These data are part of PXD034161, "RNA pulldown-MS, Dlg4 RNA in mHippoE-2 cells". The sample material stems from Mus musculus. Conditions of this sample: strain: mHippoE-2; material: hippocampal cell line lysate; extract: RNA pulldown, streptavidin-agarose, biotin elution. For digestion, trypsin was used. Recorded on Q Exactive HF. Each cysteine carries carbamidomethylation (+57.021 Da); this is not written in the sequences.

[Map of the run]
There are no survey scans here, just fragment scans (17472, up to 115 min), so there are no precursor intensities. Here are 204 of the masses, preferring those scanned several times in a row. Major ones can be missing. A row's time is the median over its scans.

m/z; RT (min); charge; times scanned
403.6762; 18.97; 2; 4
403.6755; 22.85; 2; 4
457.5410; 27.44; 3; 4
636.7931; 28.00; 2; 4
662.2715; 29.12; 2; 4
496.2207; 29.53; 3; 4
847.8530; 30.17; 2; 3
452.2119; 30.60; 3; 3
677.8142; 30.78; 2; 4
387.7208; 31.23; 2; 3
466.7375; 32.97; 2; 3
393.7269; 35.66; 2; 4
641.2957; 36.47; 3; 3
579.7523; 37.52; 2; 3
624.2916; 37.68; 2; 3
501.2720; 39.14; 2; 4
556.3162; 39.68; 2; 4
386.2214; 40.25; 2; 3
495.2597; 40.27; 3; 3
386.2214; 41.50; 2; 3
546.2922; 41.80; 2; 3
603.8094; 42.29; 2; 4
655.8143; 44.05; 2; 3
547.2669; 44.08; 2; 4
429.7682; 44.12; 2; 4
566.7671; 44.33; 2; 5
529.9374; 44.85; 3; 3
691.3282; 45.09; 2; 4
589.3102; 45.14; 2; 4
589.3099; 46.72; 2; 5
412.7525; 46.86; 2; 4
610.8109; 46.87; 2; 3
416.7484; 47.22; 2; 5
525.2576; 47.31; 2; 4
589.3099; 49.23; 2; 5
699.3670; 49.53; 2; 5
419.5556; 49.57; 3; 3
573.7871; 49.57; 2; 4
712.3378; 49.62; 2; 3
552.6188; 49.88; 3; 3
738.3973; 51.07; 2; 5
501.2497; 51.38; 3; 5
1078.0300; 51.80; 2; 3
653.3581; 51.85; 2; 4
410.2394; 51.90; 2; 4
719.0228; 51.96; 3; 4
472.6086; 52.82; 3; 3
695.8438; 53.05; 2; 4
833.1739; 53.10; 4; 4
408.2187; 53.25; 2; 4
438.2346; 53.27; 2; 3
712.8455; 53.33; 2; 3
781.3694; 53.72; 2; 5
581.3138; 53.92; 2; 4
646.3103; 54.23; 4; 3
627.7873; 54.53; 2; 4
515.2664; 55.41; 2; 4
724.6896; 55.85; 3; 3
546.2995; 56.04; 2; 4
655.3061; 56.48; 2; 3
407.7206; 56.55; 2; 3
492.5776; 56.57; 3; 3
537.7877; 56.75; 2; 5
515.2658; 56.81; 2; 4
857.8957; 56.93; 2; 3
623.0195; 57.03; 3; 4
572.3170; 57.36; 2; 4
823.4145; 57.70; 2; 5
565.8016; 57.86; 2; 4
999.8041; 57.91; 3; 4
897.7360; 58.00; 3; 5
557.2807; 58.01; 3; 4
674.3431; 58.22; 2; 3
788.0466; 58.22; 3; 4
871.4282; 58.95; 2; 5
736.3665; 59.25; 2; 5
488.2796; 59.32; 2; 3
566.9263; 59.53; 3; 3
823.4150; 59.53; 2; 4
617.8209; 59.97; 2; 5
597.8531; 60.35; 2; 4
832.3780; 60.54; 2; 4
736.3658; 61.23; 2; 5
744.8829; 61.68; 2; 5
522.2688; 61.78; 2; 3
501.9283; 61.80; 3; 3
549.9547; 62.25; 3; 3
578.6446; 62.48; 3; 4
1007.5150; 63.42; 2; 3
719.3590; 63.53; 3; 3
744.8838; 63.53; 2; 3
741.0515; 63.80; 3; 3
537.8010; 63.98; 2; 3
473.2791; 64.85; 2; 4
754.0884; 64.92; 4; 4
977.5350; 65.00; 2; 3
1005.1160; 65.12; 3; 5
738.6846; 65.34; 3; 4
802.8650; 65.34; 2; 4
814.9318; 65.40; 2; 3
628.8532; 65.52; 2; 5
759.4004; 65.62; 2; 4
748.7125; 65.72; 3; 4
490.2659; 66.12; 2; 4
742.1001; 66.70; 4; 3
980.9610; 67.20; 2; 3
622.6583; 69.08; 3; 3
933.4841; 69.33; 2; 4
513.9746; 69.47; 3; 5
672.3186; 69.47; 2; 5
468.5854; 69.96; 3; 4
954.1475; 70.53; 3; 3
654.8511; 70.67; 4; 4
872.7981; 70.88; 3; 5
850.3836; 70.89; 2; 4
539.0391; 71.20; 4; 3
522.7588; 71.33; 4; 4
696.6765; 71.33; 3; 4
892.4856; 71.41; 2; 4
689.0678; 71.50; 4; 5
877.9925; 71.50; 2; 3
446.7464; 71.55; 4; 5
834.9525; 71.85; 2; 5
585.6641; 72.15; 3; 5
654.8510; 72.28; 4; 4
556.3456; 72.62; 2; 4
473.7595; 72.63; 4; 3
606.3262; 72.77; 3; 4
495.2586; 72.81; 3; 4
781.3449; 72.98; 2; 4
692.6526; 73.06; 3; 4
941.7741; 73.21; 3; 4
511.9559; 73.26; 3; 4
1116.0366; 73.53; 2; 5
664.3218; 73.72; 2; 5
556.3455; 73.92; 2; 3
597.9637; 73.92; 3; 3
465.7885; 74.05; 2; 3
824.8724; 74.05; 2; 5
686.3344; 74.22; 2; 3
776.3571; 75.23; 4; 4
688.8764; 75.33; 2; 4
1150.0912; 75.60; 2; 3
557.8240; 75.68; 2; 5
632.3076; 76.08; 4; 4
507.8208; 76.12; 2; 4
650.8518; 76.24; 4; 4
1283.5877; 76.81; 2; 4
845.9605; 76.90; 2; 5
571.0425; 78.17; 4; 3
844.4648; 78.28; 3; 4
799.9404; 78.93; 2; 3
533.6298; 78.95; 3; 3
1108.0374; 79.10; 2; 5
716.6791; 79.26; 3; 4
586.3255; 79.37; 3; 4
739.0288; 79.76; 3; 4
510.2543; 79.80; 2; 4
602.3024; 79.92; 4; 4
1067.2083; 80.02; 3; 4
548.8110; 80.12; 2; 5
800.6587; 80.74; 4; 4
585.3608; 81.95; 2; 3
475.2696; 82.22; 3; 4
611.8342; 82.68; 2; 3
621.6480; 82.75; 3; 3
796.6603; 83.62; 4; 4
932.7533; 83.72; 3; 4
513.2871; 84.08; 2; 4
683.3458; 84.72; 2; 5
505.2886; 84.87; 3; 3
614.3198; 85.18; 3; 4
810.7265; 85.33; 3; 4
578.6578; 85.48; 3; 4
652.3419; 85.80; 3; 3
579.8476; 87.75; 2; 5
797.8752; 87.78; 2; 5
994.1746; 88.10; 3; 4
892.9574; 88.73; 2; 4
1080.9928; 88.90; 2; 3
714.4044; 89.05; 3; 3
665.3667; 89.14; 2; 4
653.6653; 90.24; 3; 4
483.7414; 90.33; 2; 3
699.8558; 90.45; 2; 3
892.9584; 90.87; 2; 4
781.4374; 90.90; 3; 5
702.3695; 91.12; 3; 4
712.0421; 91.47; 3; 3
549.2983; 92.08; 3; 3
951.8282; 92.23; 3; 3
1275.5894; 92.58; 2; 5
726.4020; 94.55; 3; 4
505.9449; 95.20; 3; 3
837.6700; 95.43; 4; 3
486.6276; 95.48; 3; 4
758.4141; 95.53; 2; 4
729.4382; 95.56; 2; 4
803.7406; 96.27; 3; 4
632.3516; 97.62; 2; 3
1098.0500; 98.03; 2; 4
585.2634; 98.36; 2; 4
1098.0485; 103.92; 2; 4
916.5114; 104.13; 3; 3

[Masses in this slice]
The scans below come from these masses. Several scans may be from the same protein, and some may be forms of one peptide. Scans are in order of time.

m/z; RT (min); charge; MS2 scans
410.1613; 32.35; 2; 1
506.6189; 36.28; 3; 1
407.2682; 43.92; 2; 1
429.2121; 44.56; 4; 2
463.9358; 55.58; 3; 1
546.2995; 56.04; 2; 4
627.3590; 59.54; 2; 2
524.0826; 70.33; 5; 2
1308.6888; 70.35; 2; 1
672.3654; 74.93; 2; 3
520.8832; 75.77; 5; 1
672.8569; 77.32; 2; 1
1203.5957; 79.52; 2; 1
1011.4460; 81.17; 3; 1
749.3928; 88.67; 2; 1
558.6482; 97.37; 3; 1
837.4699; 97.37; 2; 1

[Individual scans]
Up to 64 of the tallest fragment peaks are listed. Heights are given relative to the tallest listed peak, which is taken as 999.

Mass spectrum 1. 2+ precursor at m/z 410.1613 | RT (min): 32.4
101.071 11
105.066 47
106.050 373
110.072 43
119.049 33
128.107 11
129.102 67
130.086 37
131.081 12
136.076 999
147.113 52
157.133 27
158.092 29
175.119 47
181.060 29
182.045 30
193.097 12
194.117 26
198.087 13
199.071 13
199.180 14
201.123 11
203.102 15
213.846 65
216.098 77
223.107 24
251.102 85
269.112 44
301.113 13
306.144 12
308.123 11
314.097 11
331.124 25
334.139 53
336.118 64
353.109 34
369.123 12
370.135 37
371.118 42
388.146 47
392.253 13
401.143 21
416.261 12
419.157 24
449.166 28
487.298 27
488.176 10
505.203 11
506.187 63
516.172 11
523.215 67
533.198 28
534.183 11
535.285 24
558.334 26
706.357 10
Fragment annotation:
136.08 → imm(Y)
106.05 → y1
251.10 → y2-H2O
216.10 → b2
336.12 → int DGY
388.15 → b4
269.11 → y2
371.12 → b4-NH3
370.14 → b4-H2O
533.20 → b5-H2O
331.12 → b3
301.11 → int QDG
199.07 → b2-NH3
198.09 → b2-H2O
101.07 → imm(Q)
314.10 → b3-NH3
534.18 → b5-NH3
Sequences that fit:
1. SQDGYYS	fairly confident
From: ATP-dependent DNA/RNA helicase DHX36 (Dhx36, Q8VHK9)

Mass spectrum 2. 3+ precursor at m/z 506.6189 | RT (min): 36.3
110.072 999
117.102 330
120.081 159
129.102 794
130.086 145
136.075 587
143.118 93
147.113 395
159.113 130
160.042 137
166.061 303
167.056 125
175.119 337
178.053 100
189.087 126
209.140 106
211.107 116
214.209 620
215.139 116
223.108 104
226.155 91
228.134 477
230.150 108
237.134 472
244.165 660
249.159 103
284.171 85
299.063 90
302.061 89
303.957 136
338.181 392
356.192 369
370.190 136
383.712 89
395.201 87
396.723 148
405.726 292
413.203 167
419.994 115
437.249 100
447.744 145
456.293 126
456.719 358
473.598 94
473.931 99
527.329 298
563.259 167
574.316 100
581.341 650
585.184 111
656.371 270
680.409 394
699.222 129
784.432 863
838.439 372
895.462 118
Fragment annotation:
110.07 → imm(H)
129.10 → y1-H2O
244.17 → y2
581.34 → y5
237.13 → b2
147.11 → y1
680.41 → y6
338.18 → b3
838.44 → b8
130.09 → y1-NH3
209.14 → a2
437.25 → int VSIH
473.93 → y13+++ iso1
473.60 → y13+++
226.16 → y2-H2O
Sequences that fit:
1. VHTKSDGLVSIHPK	fairly confident
From: ATP-dependent DNA/RNA helicase DHX36 (Dhx36, Q8VHK9)

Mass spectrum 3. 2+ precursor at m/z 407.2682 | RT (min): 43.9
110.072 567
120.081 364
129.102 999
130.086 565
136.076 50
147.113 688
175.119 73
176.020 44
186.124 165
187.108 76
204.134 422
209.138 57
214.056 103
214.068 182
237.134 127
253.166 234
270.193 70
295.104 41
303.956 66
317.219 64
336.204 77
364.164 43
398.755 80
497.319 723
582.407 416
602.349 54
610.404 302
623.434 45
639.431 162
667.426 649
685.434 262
Fragment annotation:
129.10 → y1-H2O
497.32 → b4
147.11 → y1
667.43 → b6
130.09 → y1-NH3
204.13 → y2
582.41 → a5
610.40 → b5
253.17 → b2-NH3
186.12 → y2-H2O
639.43 → a6
398.76 → p-NH3++
187.11 → y2-NH3
270.19 → b2
317.22 → y3
Sequences that fit:
1. IRLNLGK	fairly confident
From: ATP-dependent DNA/RNA helicase DHX36 (Dhx36, Q8VHK9) (or a close relative)

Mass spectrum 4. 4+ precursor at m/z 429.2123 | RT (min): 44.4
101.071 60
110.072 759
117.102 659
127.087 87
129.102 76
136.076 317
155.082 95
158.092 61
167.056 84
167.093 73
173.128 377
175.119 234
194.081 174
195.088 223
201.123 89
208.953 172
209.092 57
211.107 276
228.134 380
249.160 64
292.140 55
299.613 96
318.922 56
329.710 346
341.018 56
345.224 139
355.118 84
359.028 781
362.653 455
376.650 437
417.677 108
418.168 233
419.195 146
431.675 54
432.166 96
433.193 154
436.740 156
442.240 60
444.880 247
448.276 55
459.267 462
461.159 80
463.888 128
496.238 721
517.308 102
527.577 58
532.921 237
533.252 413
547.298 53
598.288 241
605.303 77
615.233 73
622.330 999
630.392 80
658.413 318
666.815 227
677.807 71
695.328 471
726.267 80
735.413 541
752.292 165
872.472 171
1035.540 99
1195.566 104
Fragment annotation:
622.33 → y5
110.07 → imm(H)
496.24 → y12+++
735.41 → y6
695.33 → y11++
459.27 → y4
228.13 → b2
136.08 → imm(Y)
211.11 → b2-NH3
444.88 → y10+++
598.29 → y9++
175.12 → y1
666.82 → y10++
195.09 → int GH
872.47 → y7
752.29 → int PGHCYH
436.74 → y7++
419.20 → b10+++
345.22 → y3
463.89 → y11+++
1195.57 → y9
1035.54 → y8
155.08 → int PG
127.09 → int PG-CO
355.12 → int GHC
461.16 → int HCY
605.30 → y5-NH3
167.09 → int GH-CO
615.23 → int PGHCY
158.09 → y1-NH3
101.07 → imm(Q)
442.24 → y4-NH3
292.14 → int PGH
Sequences that fit:
1. VQPGHCYHLYNGLR	confident
From: ATP-dependent DNA/RNA helicase DHX36 (Dhx36, Q8VHK9)

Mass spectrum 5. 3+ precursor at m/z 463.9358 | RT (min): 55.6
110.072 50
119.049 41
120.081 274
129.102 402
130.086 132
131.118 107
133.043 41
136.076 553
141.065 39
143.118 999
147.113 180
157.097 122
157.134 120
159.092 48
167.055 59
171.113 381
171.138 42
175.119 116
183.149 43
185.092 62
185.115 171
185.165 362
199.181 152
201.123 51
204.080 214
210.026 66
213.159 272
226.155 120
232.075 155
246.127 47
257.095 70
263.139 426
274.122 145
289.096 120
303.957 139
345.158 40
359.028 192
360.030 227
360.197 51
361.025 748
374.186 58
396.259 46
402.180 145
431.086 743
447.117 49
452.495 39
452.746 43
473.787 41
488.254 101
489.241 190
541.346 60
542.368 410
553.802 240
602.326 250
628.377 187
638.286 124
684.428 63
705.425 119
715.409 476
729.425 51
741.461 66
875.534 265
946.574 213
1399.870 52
Fragment annotation:
143.12 → a2
136.08 → imm(Y)
542.37 → y5
129.10 → y1-H2O
171.11 → b2
875.53 → y8
553.80 → y10++
946.57 → y9
147.11 → y1
402.18 → int ICAG
130.09 → y1-NH3
289.10 → int CAG
705.43 → y6
201.12 → y2-NH3
396.26 → int PKVA
133.04 → imm(C(cam))
473.79 → y9++
345.16 → int ICA
Sequences that fit:
1. AVICAGLYPKVAK	confident
From: ATP-dependent DNA/RNA helicase DHX36 (Dhx36, Q8VHK9)

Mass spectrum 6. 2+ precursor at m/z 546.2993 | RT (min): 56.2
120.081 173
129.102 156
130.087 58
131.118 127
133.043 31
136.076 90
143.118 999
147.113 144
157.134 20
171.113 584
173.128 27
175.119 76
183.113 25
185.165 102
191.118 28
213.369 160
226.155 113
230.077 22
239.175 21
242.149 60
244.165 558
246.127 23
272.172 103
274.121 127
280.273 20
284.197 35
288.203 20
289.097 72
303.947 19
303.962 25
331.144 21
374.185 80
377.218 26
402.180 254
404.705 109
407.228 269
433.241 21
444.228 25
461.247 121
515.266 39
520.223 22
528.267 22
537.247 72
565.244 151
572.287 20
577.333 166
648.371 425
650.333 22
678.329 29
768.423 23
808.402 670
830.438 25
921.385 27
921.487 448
Relative to scan 5, the neutral mass is about 298.20 Da lighter. The peaks in common include that scan's b2 and y1. Moved by the same mass, divided by the ion's charge: that scan's y5 to 244.17 (y2 here), y6 to 407.23 (y3 here), y8 to 577.33 (y5 here), y9 to 648.37 (y6 here), y10++ to 404.71 (y7++ here).
Fragment annotation:
143.12 → a2
808.40 → y7
171.11 → b2
244.17 → y2
921.49 → y8
648.37 → y6
407.23 → y3
402.18 → int ICAG
577.33 → y5
129.10 → y1-H2O
147.11 → y1
274.12 → int IC
461.25 → y8++
226.16 → y2-H2O
404.71 → y7++
136.08 → imm(Y)
289.10 → int CAG
242.15 → int AGL
130.09 → y1-NH3
515.27 → b5
284.20 → b3
133.04 → imm(C(cam))
444.23 → b4
246.13 → int IC-CO
572.29 → b6
Sequences that fit:
1. AVICAGLYPK	confident
From: ATP-dependent DNA/RNA helicase DHX36 (Dhx36, Q8VHK9)

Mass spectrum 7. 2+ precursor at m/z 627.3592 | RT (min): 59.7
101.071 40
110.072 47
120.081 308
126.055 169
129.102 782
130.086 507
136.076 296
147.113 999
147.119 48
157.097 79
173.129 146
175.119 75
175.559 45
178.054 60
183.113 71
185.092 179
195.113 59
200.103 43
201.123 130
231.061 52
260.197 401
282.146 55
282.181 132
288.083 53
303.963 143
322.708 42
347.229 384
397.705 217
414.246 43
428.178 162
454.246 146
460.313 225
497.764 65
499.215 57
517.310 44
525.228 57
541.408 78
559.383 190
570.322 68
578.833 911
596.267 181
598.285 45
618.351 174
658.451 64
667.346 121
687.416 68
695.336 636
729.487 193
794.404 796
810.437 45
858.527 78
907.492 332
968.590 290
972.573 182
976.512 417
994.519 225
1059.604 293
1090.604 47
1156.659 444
Fragment annotation:
147.11 → y1
578.83 → y11++
794.40 → b8
129.10 → y1-H2O
695.34 → b7
130.09 → y1-NH3
1156.66 → y11
976.51 → b10-H2O
260.20 → y2
347.23 → y3
907.49 → b9
1059.60 → y10
994.52 → b10
460.31 → y4
729.49 → y7
559.38 → y5
972.57 → y9
596.27 → b6
185.09 → int PS
618.35 → p-H2O++
428.18 → int PSNE
173.13 → int LS-CO
201.12 → int LS
157.10 → int PS-CO
858.53 → y8
183.11 → int LS-H2O
570.32 → y11-NH3++
658.45 → y6
195.11 → b2
525.23 → b5
499.22 → int PSNEA
282.15 → b3
598.29 → int PSNEAV
Sequences that fit:
1. PPSNEAVVLSIK	confident
From: ATP-dependent DNA/RNA helicase DHX36 (Dhx36, Q8VHK9)

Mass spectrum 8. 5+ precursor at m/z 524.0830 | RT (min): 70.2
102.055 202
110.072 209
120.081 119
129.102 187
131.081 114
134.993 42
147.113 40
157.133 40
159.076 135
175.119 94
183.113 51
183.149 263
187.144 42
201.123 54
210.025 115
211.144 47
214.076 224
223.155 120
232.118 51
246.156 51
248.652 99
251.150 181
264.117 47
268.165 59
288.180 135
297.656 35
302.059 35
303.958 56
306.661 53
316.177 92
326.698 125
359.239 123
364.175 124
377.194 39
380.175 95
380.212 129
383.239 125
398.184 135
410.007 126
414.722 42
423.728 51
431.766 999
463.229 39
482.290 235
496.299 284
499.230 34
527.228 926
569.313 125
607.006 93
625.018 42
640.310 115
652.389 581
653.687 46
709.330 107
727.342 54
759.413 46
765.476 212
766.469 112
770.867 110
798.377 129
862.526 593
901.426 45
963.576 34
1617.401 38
Fragment annotation:
431.77 → y8++
527.23 → b4
862.53 → y8
652.39 → y6
496.30 → y4
183.15 → int PL-CO
482.29 → y9++
765.48 → y7
110.07 → imm(H)
102.06 → imm(E)
251.15 → b2
159.08 → int SA
398.18 → b3
288.18 → y8+++
798.38 → b7
383.24 → y7++
326.70 → y6++
569.31 → y15+++
364.18 → b6++
359.24 → y3
223.16 → a2
640.31 → b5
131.08 → int SA-CO
770.87 → b13++
709.33 → b6-H2O
248.65 → y4++
380.18 → b3-H2O
175.12 → y1
607.01 → y16+++
268.17 → int PLG
727.34 → b6
201.12 → int LS
183.11 → int LS-H2O
246.16 → y2
264.12 → b4++
211.14 → int PL
463.23 → b4-CH4SO
499.23 → a4
963.58 → y9
Sequences that fit:
1. HLM[+15.9949]ELSALDKQEELTPLGVHLAR	confident
From: ATP-dependent DNA/RNA helicase DHX36 (Dhx36, Q8VHK9)

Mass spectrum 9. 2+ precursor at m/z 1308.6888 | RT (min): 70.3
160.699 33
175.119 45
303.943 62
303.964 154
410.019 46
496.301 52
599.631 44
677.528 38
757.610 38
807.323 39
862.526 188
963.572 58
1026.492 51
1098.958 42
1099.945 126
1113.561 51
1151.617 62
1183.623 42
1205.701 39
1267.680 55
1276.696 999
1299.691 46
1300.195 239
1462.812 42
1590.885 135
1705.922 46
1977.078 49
Same neutral mass as scan 8, at another charge and at about the same time. The peaks in common include scan 8's y1, y4, y8 and y9.
Fragment annotation:
1276.70 → p-CH4SO++
862.53 → y8
1590.89 → y14
1151.62 → y21-CH4SO++
963.57 → y9
496.30 → y4
1026.49 → b9
1977.08 → y18
1705.92 → y15
1299.69 → p-H2O++
175.12 → y1
1183.62 → y21++
1462.81 → y13
1205.70 → y11
Sequences that fit:
1. HLM[+15.9949]ELSALDKQEELTPLGVHLAR	fairly confident
From: ATP-dependent DNA/RNA helicase DHX36 (Dhx36, Q8VHK9)

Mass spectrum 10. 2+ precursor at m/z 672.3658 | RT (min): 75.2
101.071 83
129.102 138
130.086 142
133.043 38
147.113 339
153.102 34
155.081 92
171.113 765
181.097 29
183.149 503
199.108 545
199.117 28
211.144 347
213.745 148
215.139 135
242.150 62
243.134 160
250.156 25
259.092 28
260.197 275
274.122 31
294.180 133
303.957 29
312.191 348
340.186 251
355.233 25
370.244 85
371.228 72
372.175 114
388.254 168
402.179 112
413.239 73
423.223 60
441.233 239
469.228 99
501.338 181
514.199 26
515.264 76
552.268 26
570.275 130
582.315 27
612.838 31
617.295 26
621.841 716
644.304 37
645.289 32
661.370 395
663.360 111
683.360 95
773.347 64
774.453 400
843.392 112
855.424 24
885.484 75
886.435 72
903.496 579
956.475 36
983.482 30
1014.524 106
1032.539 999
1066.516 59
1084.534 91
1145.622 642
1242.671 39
Fragment annotation:
1032.54 → y8
171.11 → a2
621.84 → y10++
1145.62 → y9
903.50 → y7
199.11 → b2
183.15 → int PL-CO
774.45 → y6
661.37 → y5
312.19 → b3
211.14 → int PL
147.11 → y1
260.20 → y2
340.19 → int PLE
441.23 → b4
501.34 → y4
388.25 → y3
243.13 → int LE
130.09 → y1-NH3
129.10 → y1-H2O
215.14 → int LE-CO
294.18 → b3-H2O
570.28 → b5
372.18 → int LEE
402.18 → int CLQ
843.39 → b7
663.36 → p-H2O++
1014.52 → y8-H2O
469.23 → int PLEE
683.36 → b6
1084.53 → b9
370.24 → y3-H2O
101.07 → imm(Q)
515.26 → int LCLQ
885.48 → y7-H2O
413.24 → a4
371.23 → y3-NH3
242.15 → int LQ
423.22 → b4-H2O
1066.52 → b9-H2O
1242.67 → y10
133.04 → imm(C(cam))
956.48 → b8
274.12 → int LC
612.84 → y10-H2O++
181.10 → b2-H2O
259.09 → int EE
582.32 → int PLEEL
552.27 → b5-H2O
355.23 → int LQI
Sequences that fit:
1. TPLEELCLQIK	confident
From: ATP-dependent DNA/RNA helicase DHX36 (Dhx36, Q8VHK9)

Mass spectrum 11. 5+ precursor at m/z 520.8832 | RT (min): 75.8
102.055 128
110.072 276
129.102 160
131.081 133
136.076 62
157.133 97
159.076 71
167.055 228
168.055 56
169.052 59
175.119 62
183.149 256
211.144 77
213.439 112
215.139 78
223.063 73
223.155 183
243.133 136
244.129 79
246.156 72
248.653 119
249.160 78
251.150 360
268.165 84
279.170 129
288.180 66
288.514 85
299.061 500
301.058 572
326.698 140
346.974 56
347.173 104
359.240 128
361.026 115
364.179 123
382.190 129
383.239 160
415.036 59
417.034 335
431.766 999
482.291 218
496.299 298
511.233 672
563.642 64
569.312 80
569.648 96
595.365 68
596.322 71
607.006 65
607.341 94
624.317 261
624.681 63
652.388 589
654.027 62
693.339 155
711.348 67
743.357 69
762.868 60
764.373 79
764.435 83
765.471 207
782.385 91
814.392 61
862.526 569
Relative to scan 9, this peptide measures about 15.98 Da lighter. Shared peaks include that scan's y1, y4 and y8.
Fragment annotation:
431.77 → y8++
511.23 → b4
652.39 → y6
862.53 → y8
251.15 → b2
496.30 → y4
110.07 → imm(H)
624.32 → b5
183.15 → int PL-CO
482.29 → y9++
765.47 → y7
223.16 → a2
383.24 → y7++
693.34 → b6-H2O
326.70 → y6++
243.13 → int EL
131.08 → int SA-CO
382.19 → b3
102.06 → imm(E)
359.24 → y3
364.18 → b3-H2O
248.65 → y4++
347.17 → b6-H2O++
569.65 → y15+++ iso1
607.34 → y16+++ iso1
782.39 → b7
268.17 → int PLG
569.31 → y15+++
244.13 → int DK
764.37 → b7-H2O
215.14 → int LT
211.14 → int PL
246.16 → y2
596.32 → a5
159.08 → int SA
595.37 → y5
711.35 → b6
288.18 → y8+++
607.01 → y16+++
175.12 → y1
762.87 → b13++
Sequences that fit:
1. HLMELSALDKQEELTPLGVHLAR	confident
From: ATP-dependent DNA/RNA helicase DHX36 (Dhx36, Q8VHK9)

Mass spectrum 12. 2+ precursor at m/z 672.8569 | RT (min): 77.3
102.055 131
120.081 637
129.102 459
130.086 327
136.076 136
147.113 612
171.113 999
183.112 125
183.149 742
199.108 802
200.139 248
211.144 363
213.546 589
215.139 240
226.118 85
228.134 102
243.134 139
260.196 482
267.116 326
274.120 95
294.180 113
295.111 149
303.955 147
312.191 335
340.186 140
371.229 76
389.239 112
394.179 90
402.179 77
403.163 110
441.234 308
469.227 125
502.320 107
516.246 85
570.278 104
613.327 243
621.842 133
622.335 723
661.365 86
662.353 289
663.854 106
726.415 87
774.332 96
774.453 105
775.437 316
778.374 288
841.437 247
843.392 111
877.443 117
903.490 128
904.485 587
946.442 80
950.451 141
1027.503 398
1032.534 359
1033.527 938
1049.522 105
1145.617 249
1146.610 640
Against scan 10, this peptide measures about 0.98 Da heavier. The peaks in common include scan 10's b2, b3, b4, b5, b7, y1 and y2. Moved by the same mass: that scan's y3 to 389.24, y4 to 502.32, y5 to 662.35, y6 to 775.44, y7 to 904.49.
Fragment annotation:
171.11 → a2
1033.53 → y8
199.11 → b2
183.15 → int PL-CO
622.34 → y10++
1146.61 → y9
147.11 → y1
904.49 → y7
260.20 → y2
129.10 → y1-H2O
211.14 → int PL
312.19 → b3
130.09 → y1-NH3
775.44 → y6
441.23 → b4
662.35 → y5
613.33 → y10-H2O++
215.14 → int LE-CO
340.19 → int PLE
243.13 → int LE
102.06 → imm(E)
469.23 → int PLEE
294.18 → b3-H2O
389.24 → y3
843.39 → b7
403.16 → int ELC
502.32 → y4
663.85 → p-H2O++
570.28 → b5
274.12 → int LC
516.25 → int ELCL
371.23 → y3-H2O
Sequences that fit:
1. TPLEELCLQ[+0.9840]IK	confident
From: ATP-dependent DNA/RNA helicase DHX36 (Dhx36, Q8VHK9)

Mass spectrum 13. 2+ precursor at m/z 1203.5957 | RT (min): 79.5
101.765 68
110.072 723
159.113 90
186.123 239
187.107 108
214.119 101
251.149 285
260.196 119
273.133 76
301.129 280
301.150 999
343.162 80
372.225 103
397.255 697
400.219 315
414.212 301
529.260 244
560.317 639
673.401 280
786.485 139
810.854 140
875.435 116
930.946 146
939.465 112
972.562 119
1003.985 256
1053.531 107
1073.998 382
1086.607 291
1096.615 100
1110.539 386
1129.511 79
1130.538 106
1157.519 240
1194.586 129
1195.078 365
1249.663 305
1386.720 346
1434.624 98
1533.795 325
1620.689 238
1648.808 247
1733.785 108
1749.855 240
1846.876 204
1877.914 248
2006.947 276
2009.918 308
Fragment annotation:
301.15 → b3
110.07 → imm(H)
397.26 → y3
560.32 → y4
1110.54 → y17++
1074.00 → b17++
1195.08 → p-NH3++
1386.72 → y10
1533.80 → y11
400.22 → b4
2009.92 → b16
1249.66 → y9
414.21 → int NWL
1086.61 → y8
251.15 → int HL
673.40 → y5
301.13 → int HY
2006.95 → y15
1003.99 → y15++
1877.91 → y14
1648.81 → y12
529.26 → b5
1157.52 → b10
1749.86 → y13
186.12 → int VN-CO
1620.69 → b13
1846.88 → b15
930.95 → y14-NH3++
810.85 → b13++
786.49 → y6
1194.59 → p-H2O++
260.20 → y2
972.56 → y7
875.44 → y13++
939.47 → y14++
187.11 → b2
1733.79 → b14
1053.53 → y16++
1130.54 → b18++
372.23 → a4
214.12 → int VN
1434.62 → b12
159.11 → a2
343.16 → int NVE
273.13 → int HY-CO
Sequences that fit:
1. SVNVEQTDFHYNWLIYHLK	confident
From: ATP-dependent DNA/RNA helicase DHX36 (Dhx36, Q8VHK9)

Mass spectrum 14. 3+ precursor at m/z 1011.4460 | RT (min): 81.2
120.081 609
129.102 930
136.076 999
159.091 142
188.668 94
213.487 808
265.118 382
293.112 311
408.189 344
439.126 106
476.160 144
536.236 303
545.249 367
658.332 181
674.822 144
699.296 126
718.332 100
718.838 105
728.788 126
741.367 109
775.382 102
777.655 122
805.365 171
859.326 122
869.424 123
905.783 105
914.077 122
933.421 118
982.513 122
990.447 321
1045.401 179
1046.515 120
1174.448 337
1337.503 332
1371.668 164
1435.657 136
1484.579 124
Fragment annotation:
136.08 → imm(Y)
129.10 → y1-H2O
120.08 → imm(F)
265.12 → a2
545.25 → y4
408.19 → y3
1174.45 → b8
1337.50 → b9
293.11 → b2
536.24 → b4
658.33 → y5
1045.40 → b7
805.37 → y6
1371.67 → y12-CH4SO
476.16 → int CWE
674.82 → y11++
159.09 → imm(W)
1435.66 → y12
699.30 → b5
1484.58 → b10
869.42 → y7-CH4SO
914.08 → y21+++
859.33 → b6
982.51 → y8-CH4SO
1046.52 → y8
933.42 → y7
741.37 → y6-CH4SO
439.13 → int DYC
718.84 → y12++ iso1
718.33 → y12++
Sequences that fit:
1. YEKDYCWEYFLSSNTLQM[+15.9949]LHNM[+15.9949]K	confident
From: ATP-dependent DNA/RNA helicase DHX36 (Dhx36, Q8VHK9)

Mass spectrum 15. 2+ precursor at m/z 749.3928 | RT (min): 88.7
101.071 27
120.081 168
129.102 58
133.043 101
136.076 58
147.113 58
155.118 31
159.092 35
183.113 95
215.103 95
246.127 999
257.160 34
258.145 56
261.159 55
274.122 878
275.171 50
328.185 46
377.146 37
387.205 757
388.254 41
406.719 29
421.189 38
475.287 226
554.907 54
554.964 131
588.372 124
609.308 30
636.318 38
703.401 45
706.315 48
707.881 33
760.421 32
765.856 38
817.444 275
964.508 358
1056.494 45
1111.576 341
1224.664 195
Fragment annotation:
246.13 → a2
274.12 → b2
387.21 → b3
964.51 → y9
1111.58 → y10
817.44 → y8
475.29 → y4
1224.66 → y11
120.08 → imm(F)
588.37 → y5
133.04 → a1
147.11 → y1
129.10 → y1-H2O
258.15 → y2-NH3
261.16 → int LF
275.17 → y2
703.40 → y6
388.25 → y3
377.15 → int FGGD
257.16 → y2-H2O
760.42 → y7
101.07 → imm(Q)
Sequences that fit:
1. CLLFFGGDISIQK	confident
From: ATP-dependent DNA/RNA helicase DHX36 (Dhx36, Q8VHK9)

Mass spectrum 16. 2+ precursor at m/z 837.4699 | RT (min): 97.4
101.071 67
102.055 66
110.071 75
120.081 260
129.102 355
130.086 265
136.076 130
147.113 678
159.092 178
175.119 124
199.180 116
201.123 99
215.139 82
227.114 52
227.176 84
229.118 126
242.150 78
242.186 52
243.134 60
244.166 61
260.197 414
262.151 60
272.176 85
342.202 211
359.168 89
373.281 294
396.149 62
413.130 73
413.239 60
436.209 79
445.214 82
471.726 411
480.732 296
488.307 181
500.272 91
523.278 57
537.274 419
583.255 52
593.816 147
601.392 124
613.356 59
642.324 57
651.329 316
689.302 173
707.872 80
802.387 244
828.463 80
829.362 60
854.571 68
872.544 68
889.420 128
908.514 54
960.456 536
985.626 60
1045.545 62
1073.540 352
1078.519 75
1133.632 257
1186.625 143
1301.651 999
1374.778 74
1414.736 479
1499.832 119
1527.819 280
Fragment annotation:
1301.65 → b12
147.11 → y1
960.46 → b9
1414.74 → b13
537.27 → b10++
260.20 → y2
471.73 → b9-H2O++
129.10 → y1-H2O
1073.54 → b10
651.33 → b12++
480.73 → b9++
373.28 → y3
1527.82 → b14
130.09 → y1-NH3
802.39 → b7
342.20 → int ILD
488.31 → y4
689.30 → b6
593.82 → b11++
1186.63 → b11
889.42 → b8
229.12 → int LD
601.39 → y5
1499.83 → a14
199.18 → int IL-CO
201.12 → int LS
359.17 → b3
227.18 → int IL
445.21 → b8++
707.87 → b13++
828.46 → p-H2O++
436.21 → b8-H2O++
872.54 → y8
1045.55 → a10
413.24 → int AILD
985.63 → y9
642.32 → b12-H2O++
227.11 → b2-NH3
242.19 → y2-H2O
Sequences that fit:
1. SRDCAVLSAILDLIK	confident
From: ATP-dependent DNA/RNA helicase DHX36 (Dhx36, Q8VHK9)

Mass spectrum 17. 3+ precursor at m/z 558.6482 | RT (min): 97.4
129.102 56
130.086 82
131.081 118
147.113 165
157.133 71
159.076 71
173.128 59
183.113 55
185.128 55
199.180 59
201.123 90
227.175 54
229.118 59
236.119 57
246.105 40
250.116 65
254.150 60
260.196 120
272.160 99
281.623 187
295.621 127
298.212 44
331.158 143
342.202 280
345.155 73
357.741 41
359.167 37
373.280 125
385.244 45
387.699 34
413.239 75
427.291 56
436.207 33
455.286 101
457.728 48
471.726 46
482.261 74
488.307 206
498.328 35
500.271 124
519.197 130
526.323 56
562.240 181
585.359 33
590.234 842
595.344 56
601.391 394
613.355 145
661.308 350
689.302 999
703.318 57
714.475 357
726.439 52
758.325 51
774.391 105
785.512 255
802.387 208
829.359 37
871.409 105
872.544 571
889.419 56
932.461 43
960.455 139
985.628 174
Same neutral mass as scan 16, in a different charge state and at about the same time. The peaks in common include scan 16's b9, y1, y2, y3, y4, y5, y8 and y9.
Fragment annotation:
689.30 → b6
590.23 → b5
872.54 → y8
601.39 → y5
714.48 → y6
661.31 → a6
342.20 → int ILD
785.51 → y7
802.39 → b7
488.31 → y4
562.24 → a5
985.63 → y9
147.11 → y1
960.46 → b9
519.20 → b4
295.62 → b5++
373.28 → y3
260.20 → y2
131.08 → int SA-CO
774.39 → a7
871.41 → b8-H2O
455.29 → int ILDL
272.16 → int LSA
201.12 → int LS
130.09 → y1-NH3
413.24 → int AILD
345.16 → b6++
159.08 → int SA
157.13 → int AI-CO
254.15 → int LSA-H2O
199.18 → int IL-CO
173.13 → int LS-CO
229.12 → int LD
889.42 → b8
129.10 → y1-H2O
185.13 → int AI
183.11 → int LS-H2O
227.18 → int IL
471.73 → b9-H2O++
385.24 → int LSAI
298.21 → int AIL
932.46 → a9
357.74 → y6++
359.17 → b3
436.21 → b8-H2O++
Sequences that fit:
1. SRDCAVLSAILDLIK	confident
From: ATP-dependent DNA/RNA helicase DHX36 (Dhx36, Q8VHK9)

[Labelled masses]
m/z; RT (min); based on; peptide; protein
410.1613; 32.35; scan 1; SQDGYYS; Dhx36
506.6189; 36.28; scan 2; VHTKSDGLVSIHPK; Dhx36
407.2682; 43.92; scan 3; IRLNLGK; Dhx36 (or a close relative)
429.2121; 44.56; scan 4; VQPGHCYHLYNGLR; Dhx36
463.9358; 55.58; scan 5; AVICAGLYPKVAK; Dhx36
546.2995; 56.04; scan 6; AVICAGLYPK; Dhx36
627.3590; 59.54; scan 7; PPSNEAVVLSIK; Dhx36
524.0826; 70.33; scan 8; HLM[+15.9949]ELSALDKQEELTPLGVHLAR; Dhx36
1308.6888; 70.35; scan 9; HLM[+15.9949]ELSALDKQEELTPLGVHLAR; Dhx36
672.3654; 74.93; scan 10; TPLEELCLQIK; Dhx36
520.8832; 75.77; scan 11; HLMELSALDKQEELTPLGVHLAR; Dhx36
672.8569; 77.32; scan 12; TPLEELCLQ[+0.9840]IK; Dhx36
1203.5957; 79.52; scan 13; SVNVEQTDFHYNWLIYHLK; Dhx36
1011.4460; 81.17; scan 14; YEKDYCWEYFLSSNTLQM[+15.9949]LHNM[+15.9949]K; Dhx36
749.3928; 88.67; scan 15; CLLFFGGDISIQK; Dhx36
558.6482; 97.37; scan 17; SRDCAVLSAILDLIK; Dhx36
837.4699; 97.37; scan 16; SRDCAVLSAILDLIK; Dhx36

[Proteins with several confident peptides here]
- Scans 1, 2, 3, 4, 5, 6, 7, 8, 9, 10, 11, 12, 13, 14, 15, 16 and 17: 13 peptides of ATP-dependent DNA/RNA helicase DHX36 (Dhx36, Q8VHK9). These scans cover residues 599-612, 627-637, 654-688, 769-791, 826-845, 852-884, 902-914, 967-981 and 995-1001 of its 1001 residues. 1 of the peptides could also come from a close relative.